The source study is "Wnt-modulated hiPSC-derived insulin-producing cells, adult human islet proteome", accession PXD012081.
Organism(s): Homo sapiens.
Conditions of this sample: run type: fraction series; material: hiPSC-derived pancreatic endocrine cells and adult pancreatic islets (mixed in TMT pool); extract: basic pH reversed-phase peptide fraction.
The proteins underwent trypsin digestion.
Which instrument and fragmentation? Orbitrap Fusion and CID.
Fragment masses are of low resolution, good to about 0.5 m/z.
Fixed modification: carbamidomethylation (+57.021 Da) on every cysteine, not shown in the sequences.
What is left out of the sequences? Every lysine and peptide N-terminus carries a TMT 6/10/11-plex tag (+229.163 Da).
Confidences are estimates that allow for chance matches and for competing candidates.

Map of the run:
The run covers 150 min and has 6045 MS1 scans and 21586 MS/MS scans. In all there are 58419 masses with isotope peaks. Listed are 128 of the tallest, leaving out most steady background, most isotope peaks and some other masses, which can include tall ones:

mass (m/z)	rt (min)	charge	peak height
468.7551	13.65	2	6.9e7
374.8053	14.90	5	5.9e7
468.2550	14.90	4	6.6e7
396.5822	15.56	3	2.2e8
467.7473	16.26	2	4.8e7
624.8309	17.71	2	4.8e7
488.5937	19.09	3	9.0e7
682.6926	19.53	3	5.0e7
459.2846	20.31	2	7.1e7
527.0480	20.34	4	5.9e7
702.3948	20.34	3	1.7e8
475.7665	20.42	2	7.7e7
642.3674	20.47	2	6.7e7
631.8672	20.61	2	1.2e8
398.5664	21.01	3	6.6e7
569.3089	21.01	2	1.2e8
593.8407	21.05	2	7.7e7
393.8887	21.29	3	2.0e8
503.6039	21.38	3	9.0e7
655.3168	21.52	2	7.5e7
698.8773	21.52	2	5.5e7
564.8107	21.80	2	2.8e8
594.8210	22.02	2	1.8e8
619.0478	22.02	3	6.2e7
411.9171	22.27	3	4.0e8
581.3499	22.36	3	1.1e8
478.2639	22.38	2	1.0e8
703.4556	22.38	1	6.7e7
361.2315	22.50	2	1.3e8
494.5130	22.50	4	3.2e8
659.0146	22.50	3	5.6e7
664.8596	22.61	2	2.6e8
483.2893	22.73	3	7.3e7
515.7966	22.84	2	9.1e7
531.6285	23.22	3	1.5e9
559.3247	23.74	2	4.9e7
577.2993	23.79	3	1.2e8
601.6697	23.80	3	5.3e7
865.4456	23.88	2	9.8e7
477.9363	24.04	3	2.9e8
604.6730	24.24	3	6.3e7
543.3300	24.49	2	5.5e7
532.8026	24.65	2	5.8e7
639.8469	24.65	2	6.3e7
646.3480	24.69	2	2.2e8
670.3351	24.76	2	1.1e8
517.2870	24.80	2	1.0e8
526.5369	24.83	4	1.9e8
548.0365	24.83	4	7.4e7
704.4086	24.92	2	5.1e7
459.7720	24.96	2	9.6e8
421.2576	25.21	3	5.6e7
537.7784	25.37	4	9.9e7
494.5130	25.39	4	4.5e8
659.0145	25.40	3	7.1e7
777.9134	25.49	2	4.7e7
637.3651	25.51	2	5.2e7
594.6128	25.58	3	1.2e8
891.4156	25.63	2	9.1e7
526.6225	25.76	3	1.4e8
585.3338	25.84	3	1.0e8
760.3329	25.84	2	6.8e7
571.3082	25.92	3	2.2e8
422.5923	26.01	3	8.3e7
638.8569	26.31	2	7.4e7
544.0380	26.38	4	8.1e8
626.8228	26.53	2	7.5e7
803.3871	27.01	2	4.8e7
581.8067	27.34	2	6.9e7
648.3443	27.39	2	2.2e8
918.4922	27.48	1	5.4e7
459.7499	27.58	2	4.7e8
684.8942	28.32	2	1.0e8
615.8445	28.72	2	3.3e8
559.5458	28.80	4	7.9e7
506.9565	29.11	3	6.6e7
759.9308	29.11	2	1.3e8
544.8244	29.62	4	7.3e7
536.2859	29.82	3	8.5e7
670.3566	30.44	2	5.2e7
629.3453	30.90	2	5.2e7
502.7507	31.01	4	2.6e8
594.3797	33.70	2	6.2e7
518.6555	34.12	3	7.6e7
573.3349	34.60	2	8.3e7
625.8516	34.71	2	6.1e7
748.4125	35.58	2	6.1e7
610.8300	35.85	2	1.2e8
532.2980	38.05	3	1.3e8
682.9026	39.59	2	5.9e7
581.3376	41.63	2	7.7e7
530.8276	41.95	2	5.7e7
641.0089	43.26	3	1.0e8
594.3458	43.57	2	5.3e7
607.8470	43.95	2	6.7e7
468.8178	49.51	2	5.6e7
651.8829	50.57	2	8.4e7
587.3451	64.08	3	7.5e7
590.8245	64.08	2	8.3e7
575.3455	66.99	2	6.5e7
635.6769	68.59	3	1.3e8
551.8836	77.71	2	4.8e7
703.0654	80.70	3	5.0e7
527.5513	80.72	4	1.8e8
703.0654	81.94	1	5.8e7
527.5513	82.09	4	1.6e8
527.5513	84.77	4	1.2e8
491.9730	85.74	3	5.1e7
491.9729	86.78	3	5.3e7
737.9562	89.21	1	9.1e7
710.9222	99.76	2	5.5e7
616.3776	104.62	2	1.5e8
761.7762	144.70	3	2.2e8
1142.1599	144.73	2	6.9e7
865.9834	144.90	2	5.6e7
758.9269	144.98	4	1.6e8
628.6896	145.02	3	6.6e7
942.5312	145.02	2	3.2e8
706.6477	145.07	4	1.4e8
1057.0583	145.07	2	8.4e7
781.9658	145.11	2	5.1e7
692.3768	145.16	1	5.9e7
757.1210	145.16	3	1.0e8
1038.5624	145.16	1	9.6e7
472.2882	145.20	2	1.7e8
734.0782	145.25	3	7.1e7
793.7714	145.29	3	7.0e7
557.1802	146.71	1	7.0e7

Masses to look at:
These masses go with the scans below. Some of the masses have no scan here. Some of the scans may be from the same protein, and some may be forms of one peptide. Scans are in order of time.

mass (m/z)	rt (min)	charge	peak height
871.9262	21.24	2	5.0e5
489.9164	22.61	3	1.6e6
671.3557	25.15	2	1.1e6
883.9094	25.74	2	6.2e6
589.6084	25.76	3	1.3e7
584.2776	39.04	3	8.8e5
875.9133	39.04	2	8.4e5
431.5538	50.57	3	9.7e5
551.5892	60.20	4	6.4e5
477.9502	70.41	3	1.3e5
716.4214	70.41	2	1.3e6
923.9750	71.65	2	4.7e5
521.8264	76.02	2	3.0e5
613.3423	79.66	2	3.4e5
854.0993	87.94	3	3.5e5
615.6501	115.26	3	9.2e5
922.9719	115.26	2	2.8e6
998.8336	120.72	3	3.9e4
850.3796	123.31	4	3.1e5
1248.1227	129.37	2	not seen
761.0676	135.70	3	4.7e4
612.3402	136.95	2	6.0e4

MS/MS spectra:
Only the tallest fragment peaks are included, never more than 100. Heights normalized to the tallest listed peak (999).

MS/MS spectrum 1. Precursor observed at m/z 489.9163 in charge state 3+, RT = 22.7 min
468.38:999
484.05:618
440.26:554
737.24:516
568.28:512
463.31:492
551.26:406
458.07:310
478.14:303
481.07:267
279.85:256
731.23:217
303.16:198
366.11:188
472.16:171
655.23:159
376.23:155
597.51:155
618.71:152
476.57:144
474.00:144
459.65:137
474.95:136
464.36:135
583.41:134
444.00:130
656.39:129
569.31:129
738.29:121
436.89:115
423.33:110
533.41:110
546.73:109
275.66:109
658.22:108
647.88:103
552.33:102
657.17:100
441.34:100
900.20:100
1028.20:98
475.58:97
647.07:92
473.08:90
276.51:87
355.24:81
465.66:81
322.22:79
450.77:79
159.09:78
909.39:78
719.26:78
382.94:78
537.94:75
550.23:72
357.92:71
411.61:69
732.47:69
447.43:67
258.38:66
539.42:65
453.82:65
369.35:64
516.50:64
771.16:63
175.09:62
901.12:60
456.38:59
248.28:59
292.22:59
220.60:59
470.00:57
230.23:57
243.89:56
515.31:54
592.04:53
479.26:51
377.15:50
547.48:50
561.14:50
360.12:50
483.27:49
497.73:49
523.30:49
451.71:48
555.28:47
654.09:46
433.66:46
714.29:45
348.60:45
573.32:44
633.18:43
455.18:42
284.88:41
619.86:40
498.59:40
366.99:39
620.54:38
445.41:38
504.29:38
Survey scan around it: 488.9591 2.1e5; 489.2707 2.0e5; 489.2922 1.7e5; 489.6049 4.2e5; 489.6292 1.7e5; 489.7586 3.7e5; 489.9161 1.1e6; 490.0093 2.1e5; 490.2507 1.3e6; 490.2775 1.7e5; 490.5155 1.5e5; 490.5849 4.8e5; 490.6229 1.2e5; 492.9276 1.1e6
Candidate sequences:
1. AYSWYQHQR (confident)
Annotated peaks: 159.09 [Imm-W]; 175.09 [y1+]; 303.16 [y2+]; 366.11 [y5++]; 440.26 [y3+]; 441.34 [y3+ 13C]; 459.65 [y6++]; 484.05 [prec-H2O+++]; 523.30 [a3+]; 551.26 [b3+]; 552.33 [b3+ 13C]; 568.28 [y4+]; 569.31 [y4+ 13C]; 583.41 [b7++]; 731.23 [y5+]; 737.24 [b4+]; 738.29 [b4+ 13C]

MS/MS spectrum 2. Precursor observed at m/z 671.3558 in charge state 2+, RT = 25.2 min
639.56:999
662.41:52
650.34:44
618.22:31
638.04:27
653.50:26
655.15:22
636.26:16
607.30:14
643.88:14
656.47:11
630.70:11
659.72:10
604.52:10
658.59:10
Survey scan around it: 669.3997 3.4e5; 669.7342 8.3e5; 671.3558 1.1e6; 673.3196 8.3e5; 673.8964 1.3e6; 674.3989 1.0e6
Candidate sequences:
1. SLM[+15.9949]ATSPAYR (tentative)
Annotated peaks: 662.41 [prec-H2O++]

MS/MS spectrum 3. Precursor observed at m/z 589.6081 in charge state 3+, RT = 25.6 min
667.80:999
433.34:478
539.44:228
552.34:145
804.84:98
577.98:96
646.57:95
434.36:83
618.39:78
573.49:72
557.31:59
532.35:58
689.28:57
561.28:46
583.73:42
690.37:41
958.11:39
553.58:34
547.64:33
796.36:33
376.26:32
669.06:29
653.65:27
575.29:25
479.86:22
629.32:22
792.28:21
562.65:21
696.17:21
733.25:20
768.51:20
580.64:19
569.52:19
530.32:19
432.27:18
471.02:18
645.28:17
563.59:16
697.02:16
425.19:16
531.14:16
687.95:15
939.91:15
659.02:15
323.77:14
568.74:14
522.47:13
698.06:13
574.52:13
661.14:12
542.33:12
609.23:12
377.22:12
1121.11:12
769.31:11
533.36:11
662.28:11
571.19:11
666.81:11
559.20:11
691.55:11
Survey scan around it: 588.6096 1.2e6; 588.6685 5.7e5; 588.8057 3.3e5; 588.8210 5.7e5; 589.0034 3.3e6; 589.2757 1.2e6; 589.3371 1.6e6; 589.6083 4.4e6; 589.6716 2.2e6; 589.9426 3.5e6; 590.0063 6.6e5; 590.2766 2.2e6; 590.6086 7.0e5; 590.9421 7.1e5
Candidate sequences:
1. M[+15.9949]CCCTYNVGK (confident)
Annotated peaks: 376.26 [y1+]; 433.34 [y2+]; 434.36 [y2+ 13C]; 479.86 [b5++]; 532.35 [y3+]; 533.36 [y3+ 13C]; 552.34 [b6-H2O++]; 561.28 [b6++]; 583.73 [prec-H2O+++]; 618.39 [b7++]; 629.32 [y4-NH3+]; 646.57 [y4+]; 667.80 [b8++]

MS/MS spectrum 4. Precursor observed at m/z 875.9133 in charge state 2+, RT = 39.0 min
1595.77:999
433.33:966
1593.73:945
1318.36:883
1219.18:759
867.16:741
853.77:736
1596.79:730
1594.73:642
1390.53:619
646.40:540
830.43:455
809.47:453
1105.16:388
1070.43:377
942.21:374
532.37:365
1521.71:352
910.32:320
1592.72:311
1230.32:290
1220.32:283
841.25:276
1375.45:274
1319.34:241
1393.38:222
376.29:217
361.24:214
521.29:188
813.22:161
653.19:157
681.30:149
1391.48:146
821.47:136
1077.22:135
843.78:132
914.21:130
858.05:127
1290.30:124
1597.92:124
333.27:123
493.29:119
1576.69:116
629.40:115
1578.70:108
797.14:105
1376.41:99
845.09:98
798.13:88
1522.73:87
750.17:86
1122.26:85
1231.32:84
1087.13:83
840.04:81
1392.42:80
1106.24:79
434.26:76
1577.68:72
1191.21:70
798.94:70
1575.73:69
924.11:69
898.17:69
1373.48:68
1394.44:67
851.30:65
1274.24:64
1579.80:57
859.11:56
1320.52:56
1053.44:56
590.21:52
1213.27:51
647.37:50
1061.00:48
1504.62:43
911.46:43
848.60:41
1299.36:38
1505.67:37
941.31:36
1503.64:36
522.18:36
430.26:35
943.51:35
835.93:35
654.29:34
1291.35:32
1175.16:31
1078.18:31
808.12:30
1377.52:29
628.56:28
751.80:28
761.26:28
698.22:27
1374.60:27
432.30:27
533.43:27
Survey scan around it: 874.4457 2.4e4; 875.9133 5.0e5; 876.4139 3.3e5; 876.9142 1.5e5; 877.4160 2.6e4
Against scan 3, this peptide measures about 15.99 Da lighter. Recurring here: that scan's y1+, y2+, y3+ and y4+.
Candidate sequences:
1. MCCCTYNVGK (confident)
Annotated peaks: 333.27 [a1+]; 361.24 [b1+]; 376.29 [y1+]; 433.33 [y2+]; 434.26 [y2+ 13C]; 493.29 [a2+]; 521.29 [b2+]; 522.18 [b2+ 13C]; 532.37 [y3+]; 533.43 [y3+ 13C]; 629.40 [y4-NH3+]; 646.40 [y4+]; 647.37 [y4+ 13C]; 653.19 [a3+]; 681.30 [b3+]; 809.47 [y5+]; 813.22 [a4+]; 841.25 [b4+]; 867.16 [prec-H2O++]; 910.32 [y6+]; 911.46 [y6+ 13C]; 914.21 [a5+]; 924.11 [b5-H2O+]; 942.21 [b5+]; 1053.44 [y7-NH3+]; 1070.43 [y7+]; 1105.16 [b6+]; 1106.24 [b6+ 13C]; 1219.18 [b7+]; 1220.32 [b7+ 13C]; 1230.32 [y8+]; 1231.32 [y8+ 13C]; 1318.36 [b8+]; 1319.34 [b8+ 13C]; 1373.48 [y9-NH3+]; 1374.60 [y9-NH3+ 13C]; 1375.45 [b9+]; 1376.41 [b9+ 13C]; 1390.53 [y9+]; 1391.48 [y9+ 13C]

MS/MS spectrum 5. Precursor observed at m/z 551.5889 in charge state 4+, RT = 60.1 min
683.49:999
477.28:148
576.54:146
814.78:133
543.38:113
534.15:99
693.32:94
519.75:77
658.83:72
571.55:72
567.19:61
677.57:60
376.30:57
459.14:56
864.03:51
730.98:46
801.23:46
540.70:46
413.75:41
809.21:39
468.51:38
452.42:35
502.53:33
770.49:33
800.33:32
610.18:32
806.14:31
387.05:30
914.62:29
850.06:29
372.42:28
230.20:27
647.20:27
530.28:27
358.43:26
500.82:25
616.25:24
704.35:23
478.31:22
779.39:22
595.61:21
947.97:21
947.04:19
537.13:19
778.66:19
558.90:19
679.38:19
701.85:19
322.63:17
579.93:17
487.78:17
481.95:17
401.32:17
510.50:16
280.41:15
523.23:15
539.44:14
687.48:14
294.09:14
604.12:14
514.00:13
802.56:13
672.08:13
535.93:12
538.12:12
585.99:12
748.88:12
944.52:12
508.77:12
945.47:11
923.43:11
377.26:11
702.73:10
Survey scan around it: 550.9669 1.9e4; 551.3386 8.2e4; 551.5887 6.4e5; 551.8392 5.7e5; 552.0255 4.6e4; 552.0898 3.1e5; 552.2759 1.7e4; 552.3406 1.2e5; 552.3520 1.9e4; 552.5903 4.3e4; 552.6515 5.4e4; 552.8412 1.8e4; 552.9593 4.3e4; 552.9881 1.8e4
Candidate sequences:
1. KGVCVRPFPGAVTK (confident)
Annotated peaks: 376.30 [y1+]; 377.26 [y1+ 13C]; 477.28 [y2+]; 478.31 [y2+ 13C]; 543.38 [b11+++]; 576.54 [y3+ or b12+++]; 693.32 [b8-H2O++ or b8-NH3++]; 704.35 [y5+]; 730.98 [y11++]; 809.21 [y13++]; 814.78 [b11++]; 864.03 [b12++]; 914.62 [b13++]

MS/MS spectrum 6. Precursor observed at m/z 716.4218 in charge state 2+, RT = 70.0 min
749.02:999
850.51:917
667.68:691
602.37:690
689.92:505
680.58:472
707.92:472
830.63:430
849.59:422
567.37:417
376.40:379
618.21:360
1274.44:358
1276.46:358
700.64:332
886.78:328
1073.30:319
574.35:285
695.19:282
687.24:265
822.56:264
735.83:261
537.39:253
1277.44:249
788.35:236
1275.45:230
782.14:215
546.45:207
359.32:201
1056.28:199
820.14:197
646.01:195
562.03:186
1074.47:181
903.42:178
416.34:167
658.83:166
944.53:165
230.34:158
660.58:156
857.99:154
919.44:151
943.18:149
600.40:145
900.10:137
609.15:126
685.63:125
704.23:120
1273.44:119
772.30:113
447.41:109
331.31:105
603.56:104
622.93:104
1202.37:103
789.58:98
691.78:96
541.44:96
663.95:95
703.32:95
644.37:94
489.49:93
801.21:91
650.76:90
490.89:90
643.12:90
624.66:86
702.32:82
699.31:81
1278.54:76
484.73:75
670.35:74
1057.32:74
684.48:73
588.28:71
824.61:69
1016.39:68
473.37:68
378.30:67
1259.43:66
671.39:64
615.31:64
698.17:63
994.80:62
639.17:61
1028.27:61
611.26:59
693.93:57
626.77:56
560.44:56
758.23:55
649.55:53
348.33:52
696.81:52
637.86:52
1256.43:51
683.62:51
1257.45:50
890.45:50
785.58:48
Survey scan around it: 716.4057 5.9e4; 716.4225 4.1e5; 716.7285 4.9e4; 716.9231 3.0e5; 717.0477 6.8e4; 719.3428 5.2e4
Candidate sequences:
1. EGWIGNGIK (confident)
Annotated peaks: 331.31 [a1+]; 359.32 [b1+]; 376.40 [y1+]; 416.34 [b2+]; 489.49 [y2+]; 537.39 [y8++]; 546.45 [y3+]; 574.35 [a3+]; 602.37 [b3+]; 603.56 [b3+ 13C]; 660.58 [y4+]; 830.63 [y6+]

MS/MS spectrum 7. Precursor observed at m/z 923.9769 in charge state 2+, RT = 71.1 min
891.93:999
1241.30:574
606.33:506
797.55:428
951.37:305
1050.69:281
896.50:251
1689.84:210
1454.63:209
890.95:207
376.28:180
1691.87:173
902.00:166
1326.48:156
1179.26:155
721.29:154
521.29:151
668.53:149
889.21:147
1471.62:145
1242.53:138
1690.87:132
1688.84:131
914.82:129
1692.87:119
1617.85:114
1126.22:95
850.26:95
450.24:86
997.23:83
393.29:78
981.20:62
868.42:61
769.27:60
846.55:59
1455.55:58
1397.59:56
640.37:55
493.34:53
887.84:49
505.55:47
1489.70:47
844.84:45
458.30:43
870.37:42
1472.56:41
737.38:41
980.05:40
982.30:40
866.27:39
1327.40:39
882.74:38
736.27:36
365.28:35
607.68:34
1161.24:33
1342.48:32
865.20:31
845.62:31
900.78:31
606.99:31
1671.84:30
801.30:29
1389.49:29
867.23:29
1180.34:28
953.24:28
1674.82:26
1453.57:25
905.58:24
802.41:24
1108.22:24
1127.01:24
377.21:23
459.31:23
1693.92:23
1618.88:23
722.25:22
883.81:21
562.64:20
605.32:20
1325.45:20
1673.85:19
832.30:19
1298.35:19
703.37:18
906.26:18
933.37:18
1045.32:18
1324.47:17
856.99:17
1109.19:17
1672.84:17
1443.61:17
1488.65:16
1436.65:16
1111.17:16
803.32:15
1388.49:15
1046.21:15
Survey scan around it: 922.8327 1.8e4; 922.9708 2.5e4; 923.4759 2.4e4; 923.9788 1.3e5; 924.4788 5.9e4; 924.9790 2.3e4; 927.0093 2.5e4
Candidate sequences:
1. YGAFEVTEDTEK (confident)
Annotated peaks: 365.28 [a1+]; 376.28 [y1+]; 377.21 [y1+ 13C]; 393.29 [b1+]; 450.24 [b2+]; 493.34 [a3+]; 521.29 [b3+]; 606.33 [y3+]; 640.37 [a4+]; 668.53 [b4+]; 721.29 [y4+]; 722.25 [y4+ 13C]; 769.27 [a5+]; 797.55 [b5+]; 850.26 [y5+]; 868.42 [a6+]; 896.50 [b6+]; 914.82 [prec-H2O++]; 951.37 [y6+]; 997.23 [b7+]; 1050.69 [y7+]; 1179.26 [y8+]; 1180.34 [y8+ 13C]; 1241.30 [b9+]; 1326.48 [y9+]; 1327.40 [y9+ 13C]; 1342.48 [b10+]; 1397.59 [y10+]; 1453.57 [b11-H2O+]; 1454.63 [y11+]; 1455.55 [y11+ 13C]; 1471.62 [b11+]; 1472.56 [b11+ 13C]

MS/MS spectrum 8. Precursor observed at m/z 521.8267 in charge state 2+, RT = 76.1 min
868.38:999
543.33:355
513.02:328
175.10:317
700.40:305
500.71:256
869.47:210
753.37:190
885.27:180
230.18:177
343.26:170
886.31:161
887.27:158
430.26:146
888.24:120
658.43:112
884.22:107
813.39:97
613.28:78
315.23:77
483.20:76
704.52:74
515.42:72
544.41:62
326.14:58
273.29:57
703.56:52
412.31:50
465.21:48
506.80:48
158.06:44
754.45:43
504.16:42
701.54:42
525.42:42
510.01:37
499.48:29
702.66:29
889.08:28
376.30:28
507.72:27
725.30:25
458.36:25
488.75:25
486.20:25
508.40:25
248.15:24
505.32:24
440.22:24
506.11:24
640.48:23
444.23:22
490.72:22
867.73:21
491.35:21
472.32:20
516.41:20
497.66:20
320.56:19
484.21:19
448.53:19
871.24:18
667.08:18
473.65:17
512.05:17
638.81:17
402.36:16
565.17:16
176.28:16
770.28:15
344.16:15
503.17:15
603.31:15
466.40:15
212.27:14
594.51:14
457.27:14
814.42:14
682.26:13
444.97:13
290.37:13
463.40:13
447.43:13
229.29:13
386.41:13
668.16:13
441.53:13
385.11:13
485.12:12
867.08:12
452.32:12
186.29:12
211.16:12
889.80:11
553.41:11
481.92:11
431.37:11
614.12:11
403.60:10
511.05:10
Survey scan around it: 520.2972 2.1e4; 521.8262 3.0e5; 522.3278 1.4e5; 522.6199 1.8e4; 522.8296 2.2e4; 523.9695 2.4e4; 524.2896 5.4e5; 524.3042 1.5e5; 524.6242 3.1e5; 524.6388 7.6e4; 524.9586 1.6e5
Candidate sequences:
1. LSLPLDR (confident)
Annotated peaks: 158.06 [y1-NH3+]; 175.10 [y1+]; 315.23 [a1+]; 343.26 [b1+]; 412.31 [b2-H2O+]; 430.26 [b2+]; 431.37 [b2+ 13C]; 483.20 [y4-NH3+]; 484.21 [y4-NH3+ 13C]; 513.02 [prec-H2O++]; 515.42 [a3+]; 525.42 [b3-H2O+]; 543.33 [b3+]; 544.41 [b3+ 13C]; 613.28 [y5+]; 614.12 [y5+ 13C]; 640.48 [b4+]; 700.40 [y6+]; 701.54 [y6+ 13C]; 753.37 [b5+]; 754.45 [b5+ 13C]; 868.38 [b6+]; 869.47 [b6+ 13C]

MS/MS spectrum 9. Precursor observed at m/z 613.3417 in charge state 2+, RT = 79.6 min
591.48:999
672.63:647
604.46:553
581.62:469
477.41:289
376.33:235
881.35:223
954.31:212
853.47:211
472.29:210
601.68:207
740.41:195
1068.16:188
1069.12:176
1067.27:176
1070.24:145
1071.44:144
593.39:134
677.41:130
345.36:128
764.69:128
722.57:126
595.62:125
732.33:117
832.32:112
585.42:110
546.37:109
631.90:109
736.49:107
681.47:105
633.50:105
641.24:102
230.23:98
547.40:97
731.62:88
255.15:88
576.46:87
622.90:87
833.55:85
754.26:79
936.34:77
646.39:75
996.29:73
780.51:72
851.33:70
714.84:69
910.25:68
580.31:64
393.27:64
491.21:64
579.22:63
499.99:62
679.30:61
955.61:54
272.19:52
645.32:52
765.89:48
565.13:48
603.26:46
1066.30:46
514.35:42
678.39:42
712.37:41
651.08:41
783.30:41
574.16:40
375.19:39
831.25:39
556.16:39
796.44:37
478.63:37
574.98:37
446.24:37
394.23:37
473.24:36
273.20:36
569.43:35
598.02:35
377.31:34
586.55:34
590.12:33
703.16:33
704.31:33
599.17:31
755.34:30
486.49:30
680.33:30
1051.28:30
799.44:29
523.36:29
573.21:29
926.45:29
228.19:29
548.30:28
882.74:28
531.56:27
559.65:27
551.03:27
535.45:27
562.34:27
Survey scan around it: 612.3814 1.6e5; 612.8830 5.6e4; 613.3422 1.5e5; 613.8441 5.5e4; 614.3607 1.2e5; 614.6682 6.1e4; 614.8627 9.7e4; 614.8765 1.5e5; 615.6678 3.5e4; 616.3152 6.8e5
Candidate sequences:
1. DTFFLTPR (confident)
Annotated peaks: 255.15 [y2-NH3+]; 272.19 [y2+]; 345.36 [b1+]; 446.24 [b2+]; 593.39 [b3+]; 604.46 [prec-H2O++]; 633.50 [y5+]; 740.41 [b4+]; 780.51 [y6+]; 853.47 [b5+]; 881.35 [y7+]

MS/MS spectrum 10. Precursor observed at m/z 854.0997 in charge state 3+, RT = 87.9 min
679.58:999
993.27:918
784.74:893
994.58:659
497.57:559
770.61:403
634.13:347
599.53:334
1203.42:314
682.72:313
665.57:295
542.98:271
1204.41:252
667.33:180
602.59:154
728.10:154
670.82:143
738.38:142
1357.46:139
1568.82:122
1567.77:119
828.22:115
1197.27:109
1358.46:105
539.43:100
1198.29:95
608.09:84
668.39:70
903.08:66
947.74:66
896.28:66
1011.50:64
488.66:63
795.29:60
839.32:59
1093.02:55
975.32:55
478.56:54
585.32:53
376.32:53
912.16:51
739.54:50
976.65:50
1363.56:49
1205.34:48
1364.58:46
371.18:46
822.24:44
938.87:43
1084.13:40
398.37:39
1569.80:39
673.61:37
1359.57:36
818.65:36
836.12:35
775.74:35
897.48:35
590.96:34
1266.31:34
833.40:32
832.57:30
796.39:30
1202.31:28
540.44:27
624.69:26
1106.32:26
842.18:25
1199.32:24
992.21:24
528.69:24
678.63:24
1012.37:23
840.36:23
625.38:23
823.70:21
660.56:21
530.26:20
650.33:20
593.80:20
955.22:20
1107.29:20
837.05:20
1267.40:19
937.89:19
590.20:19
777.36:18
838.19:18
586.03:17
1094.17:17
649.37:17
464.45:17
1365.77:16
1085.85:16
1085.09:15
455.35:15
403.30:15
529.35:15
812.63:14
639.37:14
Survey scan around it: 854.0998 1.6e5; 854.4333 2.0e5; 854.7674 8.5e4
Candidate sequences:
1. GWGHQCELCPLPGTAQYK (confident)
Annotated peaks: 376.32 [y1+]; 497.57 [y7++]; 530.26 [b3+]; 539.43 [y2+]; 540.44 [y2+ 13C]; 542.98 [b7++]; 599.53 [b8++]; 602.59 [y9++]; 667.33 [y3+ or b4+]; 679.58 [b9++]; 682.72 [y10++]; 728.10 [b10++]; 738.38 [y4+]; 739.54 [y4+ 13C]; 784.74 [b11++]; 795.29 [b5+]; 796.39 [b5+ 13C]; 839.32 [y5+]; 840.36 [y5+ 13C]; 993.27 [y7+]; 1011.50 [b16++]; 1093.02 [b17++]; 1197.27 [b8+]; 1198.29 [b8+ 13C]; 1203.42 [y9+]; 1204.41 [y9+ 13C]; 1357.46 [b9+]; 1358.46 [b9+ 13C]; 1363.56 [y10+]; 1364.58 [y10+ 13C]; 1567.77 [b11+]; 1568.82 [b11+ 13C]

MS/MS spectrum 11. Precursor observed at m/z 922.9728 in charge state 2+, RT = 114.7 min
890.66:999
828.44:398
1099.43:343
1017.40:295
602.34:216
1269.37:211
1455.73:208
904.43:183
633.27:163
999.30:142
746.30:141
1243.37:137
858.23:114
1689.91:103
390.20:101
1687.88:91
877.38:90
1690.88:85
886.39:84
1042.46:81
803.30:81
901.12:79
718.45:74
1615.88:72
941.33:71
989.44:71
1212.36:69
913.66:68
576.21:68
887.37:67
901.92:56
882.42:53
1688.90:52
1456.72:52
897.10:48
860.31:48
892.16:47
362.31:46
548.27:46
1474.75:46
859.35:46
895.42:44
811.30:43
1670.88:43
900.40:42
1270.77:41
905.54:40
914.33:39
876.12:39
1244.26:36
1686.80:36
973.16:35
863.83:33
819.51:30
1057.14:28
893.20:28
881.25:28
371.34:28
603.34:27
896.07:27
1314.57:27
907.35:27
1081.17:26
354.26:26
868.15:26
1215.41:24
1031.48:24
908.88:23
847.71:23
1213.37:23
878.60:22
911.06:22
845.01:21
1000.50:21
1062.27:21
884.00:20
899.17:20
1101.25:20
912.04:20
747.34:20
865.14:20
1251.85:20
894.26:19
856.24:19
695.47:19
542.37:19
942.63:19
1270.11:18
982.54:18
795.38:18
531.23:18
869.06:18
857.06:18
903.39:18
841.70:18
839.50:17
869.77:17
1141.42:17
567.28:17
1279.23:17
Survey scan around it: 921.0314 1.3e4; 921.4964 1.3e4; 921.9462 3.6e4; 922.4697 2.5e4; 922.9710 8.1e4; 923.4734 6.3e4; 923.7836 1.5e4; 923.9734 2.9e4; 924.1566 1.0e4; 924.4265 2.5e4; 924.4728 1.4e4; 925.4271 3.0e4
Candidate sequences:
1. CWGIGTIPEACPVR (confident)
Annotated peaks: 354.26 [y3-NH3+]; 371.34 [y3+]; 390.20 [b1+]; 531.23 [y4+]; 548.27 [a2+]; 576.21 [b2+]; 602.34 [y5+]; 603.34 [y5+ 13C]; 633.27 [b3+]; 718.45 [a4+]; 746.30 [b4+]; 747.34 [b4+ 13C]; 803.30 [b5+]; 811.30 [y7-NH3+]; 828.44 [y7+]; 886.39 [b6-H2O+]; 904.43 [b6+]; 905.54 [b6+ 13C]; 941.33 [y8+]; 989.44 [a7+]; 999.30 [b7-H2O+]; 1017.40 [b7+]; 1042.46 [y9+]; 1099.43 [y10+]; 1243.37 [b9+]; 1244.26 [b9+ 13C]; 1269.37 [y12+]; 1314.57 [b10+]; 1455.73 [y13+]; 1474.75 [b11+]; 1670.88 [b13+]

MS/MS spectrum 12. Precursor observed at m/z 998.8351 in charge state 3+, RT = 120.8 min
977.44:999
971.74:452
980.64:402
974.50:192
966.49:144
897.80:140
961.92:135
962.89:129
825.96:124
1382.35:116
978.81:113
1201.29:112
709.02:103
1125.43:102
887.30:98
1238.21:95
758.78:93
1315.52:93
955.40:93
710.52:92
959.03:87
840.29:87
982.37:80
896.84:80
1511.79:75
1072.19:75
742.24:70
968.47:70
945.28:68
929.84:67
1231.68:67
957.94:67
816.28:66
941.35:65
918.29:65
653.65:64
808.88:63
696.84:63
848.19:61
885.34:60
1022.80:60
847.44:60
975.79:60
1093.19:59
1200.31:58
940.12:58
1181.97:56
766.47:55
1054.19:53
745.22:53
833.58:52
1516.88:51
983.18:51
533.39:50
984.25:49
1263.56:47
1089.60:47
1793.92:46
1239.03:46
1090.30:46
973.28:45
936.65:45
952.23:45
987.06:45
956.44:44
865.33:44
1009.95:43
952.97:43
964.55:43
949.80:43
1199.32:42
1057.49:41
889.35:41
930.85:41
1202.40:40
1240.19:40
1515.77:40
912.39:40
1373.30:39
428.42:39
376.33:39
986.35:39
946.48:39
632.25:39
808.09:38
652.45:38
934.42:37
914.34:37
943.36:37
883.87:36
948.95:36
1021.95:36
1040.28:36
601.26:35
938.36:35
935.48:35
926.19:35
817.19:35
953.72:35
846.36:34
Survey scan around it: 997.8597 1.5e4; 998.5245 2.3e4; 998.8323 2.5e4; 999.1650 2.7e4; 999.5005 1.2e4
Candidate sequences:
1. TVRPFSM[+15.9949]VCCPVNENAAALVVSDGR (fairly confident)
Annotated peaks: 601.26 [y12++]; 632.25 [y6+]; 745.22 [y7+]; 816.28 [y8+]; 817.19 [y8+ 13C]; 840.29 [b12++]; 887.30 [y9+]; 897.80 [b13++]; 961.92 [b14++]; 1125.43 [b18++]; 1181.97 [b19++]; 1201.29 [y12+]; 1202.40 [y12+ 13C]; 1231.68 [b20++]; 1315.52 [y13+]; 1382.35 [b23++]; 1511.79 [y15+]; 1793.92 [b13+]

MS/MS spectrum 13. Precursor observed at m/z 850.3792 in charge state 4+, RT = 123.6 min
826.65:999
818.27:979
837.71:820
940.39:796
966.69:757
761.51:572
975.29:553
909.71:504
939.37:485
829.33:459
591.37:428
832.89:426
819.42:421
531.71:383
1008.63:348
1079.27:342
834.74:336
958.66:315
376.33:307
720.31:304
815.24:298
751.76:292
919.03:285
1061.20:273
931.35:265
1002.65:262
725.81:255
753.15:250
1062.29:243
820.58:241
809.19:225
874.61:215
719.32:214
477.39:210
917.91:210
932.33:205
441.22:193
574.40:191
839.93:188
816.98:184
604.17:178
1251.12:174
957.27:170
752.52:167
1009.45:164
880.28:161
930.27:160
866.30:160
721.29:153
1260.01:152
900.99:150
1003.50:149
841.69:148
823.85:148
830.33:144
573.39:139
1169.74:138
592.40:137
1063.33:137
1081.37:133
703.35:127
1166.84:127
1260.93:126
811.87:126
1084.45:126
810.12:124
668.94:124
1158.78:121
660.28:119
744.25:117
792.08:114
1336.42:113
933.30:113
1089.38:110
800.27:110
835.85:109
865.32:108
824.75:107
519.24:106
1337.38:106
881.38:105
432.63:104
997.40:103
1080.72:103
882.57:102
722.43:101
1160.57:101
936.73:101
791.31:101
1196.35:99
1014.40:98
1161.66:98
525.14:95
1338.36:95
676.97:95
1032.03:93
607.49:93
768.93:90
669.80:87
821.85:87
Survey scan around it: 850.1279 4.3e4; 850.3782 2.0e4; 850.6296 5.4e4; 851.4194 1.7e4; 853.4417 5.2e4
Candidate sequences:
1. TCIDVNECDLNSNICM[+15.9949]FGECENTK as its M+1 isotope (fairly confident)
Annotated peaks: 376.33 [y1+]; 477.39 [y2+]; 591.37 [y3+]; 592.40 [y3+ 13C]; 604.17 [b3+]; 719.32 [b4+]; 720.31 [y4+]; 721.29 [y4+ 13C]; 818.27 [b5+]; 819.42 [b5+ 13C]; 880.28 [y5+]; 881.38 [y5+ 13C]; 917.91 [y13++]; 939.37 [b14++]; 975.29 [y14++]; 1336.42 [b9+]; 1337.38 [b9+ 13C]

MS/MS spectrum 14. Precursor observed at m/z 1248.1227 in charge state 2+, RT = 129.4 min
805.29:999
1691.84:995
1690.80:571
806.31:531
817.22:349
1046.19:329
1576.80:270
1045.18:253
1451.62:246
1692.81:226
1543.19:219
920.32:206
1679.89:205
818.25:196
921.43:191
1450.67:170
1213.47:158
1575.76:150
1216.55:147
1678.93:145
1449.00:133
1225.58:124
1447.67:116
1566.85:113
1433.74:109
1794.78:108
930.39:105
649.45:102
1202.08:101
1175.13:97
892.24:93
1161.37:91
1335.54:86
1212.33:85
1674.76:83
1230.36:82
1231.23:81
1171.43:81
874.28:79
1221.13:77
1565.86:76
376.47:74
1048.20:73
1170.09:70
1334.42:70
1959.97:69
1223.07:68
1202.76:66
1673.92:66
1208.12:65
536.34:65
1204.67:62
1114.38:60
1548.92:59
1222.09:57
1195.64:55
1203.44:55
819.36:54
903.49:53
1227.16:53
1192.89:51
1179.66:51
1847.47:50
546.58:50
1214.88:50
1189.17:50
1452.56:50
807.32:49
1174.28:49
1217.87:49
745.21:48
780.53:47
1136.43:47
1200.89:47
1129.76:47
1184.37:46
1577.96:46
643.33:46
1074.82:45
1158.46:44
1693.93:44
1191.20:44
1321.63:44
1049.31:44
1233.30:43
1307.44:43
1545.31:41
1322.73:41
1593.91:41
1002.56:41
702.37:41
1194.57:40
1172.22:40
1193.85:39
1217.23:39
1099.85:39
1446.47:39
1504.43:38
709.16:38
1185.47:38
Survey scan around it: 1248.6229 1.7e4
Candidate sequences:
1. QACIDIDECIQN[+0.9840]GVLCK (confident)
Annotated peaks: 536.34 [y2+]; 649.45 [y3+]; 702.37 [b4+]; 805.29 [y5+]; 806.31 [y5+ 13C]; 817.22 [b5+]; 818.25 [b5+ 13C]; 903.49 [y6-NH3+]; 920.32 [y6+]; 930.39 [b6+]; 1045.18 [b7+]; 1161.37 [y8+]; 1321.63 [y9+]; 1322.73 [y9+ 13C]; 1334.42 [b9+]; 1433.74 [y10-NH3+]; 1447.67 [b10+]; 1450.67 [y10+]; 1565.86 [y11+]; 1575.76 [b11+]; 1678.93 [y12+]; 1690.80 [b12+]; 1959.97 [b15+]

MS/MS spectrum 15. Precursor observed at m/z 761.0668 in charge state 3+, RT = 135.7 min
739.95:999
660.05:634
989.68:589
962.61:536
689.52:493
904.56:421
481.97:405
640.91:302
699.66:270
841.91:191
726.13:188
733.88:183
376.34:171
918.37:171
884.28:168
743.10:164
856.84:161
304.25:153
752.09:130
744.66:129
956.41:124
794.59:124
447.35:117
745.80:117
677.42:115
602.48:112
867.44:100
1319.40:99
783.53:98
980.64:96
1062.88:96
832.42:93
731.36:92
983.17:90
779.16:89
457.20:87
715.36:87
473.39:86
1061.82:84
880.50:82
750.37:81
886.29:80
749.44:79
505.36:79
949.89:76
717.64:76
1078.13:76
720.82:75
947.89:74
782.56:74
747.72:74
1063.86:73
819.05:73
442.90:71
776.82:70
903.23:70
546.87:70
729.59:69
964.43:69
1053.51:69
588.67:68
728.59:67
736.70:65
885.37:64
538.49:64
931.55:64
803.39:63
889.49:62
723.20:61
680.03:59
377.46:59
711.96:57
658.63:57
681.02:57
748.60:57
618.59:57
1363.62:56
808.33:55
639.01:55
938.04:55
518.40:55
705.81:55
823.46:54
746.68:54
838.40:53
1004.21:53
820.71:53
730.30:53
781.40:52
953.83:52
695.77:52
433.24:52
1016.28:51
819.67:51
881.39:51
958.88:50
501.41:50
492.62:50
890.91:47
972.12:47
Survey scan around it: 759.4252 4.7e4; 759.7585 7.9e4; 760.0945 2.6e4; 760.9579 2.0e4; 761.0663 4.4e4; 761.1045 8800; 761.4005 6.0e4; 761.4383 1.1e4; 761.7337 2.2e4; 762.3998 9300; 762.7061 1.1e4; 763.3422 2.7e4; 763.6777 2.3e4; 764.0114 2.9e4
Candidate sequences:
1. KIFDLQDWTQEDER (fairly confident)
Annotated peaks: 304.25 [y2+]; 481.97 [b4++ or y7++]; 602.48 [b6++]; 660.05 [b7++]; 794.59 [b9-H2O++]; 819.67 [a3+]; 867.44 [b10++]; 962.61 [b4+]; 980.64 [b12-H2O++]; 989.68 [b12++]; 1319.40 [y10+]

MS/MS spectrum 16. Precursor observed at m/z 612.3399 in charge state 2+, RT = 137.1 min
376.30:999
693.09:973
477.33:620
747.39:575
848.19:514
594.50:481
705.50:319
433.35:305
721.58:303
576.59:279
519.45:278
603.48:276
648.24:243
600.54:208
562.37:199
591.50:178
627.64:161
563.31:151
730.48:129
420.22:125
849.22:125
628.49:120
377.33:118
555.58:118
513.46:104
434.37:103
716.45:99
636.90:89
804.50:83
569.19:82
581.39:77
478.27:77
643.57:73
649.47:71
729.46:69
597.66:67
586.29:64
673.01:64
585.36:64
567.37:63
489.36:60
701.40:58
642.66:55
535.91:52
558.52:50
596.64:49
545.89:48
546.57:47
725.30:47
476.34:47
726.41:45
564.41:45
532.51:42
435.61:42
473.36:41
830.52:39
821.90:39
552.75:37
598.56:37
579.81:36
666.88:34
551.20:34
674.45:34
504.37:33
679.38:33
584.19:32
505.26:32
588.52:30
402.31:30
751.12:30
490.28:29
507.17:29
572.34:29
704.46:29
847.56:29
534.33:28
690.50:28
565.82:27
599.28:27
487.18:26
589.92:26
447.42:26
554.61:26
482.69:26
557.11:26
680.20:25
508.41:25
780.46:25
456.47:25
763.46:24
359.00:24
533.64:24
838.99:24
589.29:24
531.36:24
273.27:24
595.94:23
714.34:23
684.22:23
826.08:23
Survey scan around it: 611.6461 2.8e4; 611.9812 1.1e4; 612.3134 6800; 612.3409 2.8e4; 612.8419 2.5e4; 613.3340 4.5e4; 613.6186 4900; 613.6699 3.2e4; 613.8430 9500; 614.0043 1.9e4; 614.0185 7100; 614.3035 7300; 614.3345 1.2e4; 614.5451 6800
Candidate sequences: unknown

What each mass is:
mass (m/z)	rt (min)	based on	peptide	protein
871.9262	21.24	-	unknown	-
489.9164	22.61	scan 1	AYSWYQHQR	NDST1 (or a close relative)
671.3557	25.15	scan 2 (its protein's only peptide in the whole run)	SLM[+15.9949]ATSPAYR (uncertain)	ZNF608, if the peptide is right (rests on one peptide)
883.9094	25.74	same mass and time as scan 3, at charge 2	M[+15.9949]CCCTYNVGK	FBN2
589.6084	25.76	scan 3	M[+15.9949]CCCTYNVGK	FBN2
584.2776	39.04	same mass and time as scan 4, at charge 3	MCCCTYNVGK	FBN2
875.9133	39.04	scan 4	MCCCTYNVGK	FBN2
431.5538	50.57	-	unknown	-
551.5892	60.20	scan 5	KGVCVRPFPGAVTK	FBN2
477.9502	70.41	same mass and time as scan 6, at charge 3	EGWIGNGIK	FBN2
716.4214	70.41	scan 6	EGWIGNGIK	FBN2
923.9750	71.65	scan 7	YGAFEVTEDTEK	WDR11
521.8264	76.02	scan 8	LSLPLDR	NDST1
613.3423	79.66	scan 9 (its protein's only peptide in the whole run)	DTFFLTPR	B4GALNT4 (rests on one peptide)
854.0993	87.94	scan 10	GWGHQCELCPLPGTAQYK	FBN2
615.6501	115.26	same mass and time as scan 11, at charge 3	CWGIGTIPEACPVR	FBN2
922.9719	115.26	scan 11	CWGIGTIPEACPVR	FBN2
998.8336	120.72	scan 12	TVRPFSM[+15.9949]VCCPVNENAAALVVSDGR	WDR11
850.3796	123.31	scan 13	TCIDVNECDLNSNICM[+15.9949]FGECENTK as its M+1 isotope	FBN2
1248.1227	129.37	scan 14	QACIDIDECIQN[+0.9840]GVLCK	FBN2
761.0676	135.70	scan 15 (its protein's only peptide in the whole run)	KIFDLQDWTQEDER	SUCLA2 (rests on one peptide)
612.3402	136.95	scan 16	unknown	-

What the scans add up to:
- Scans 1 and 8: 2 peptides of Bifunctional heparan sulfate N-deacetylase/N-sulfotransferase 1 (NDST1, P52848). These scans cover residues 306-312 and 710-718 of its 882 residues. 1 of the peptides could also come from a close relative.
- Scans 3, 4, 5, 6, 10, 11, 13 and 14: 7 peptides of Fibrillin-2 (FBN2, P35556). These scans cover residues 395-408, 571-587, 712-725, 1322-1345, 1397-1405, 1761-1770 and 2417-2434 of its 2912 residues.
- Scans 7 and 12: 2 peptides of WD repeat-containing protein 11 (WDR11, Q9BZH6). These scans cover residues 355-379 and 1163-1174 of its 1224 residues.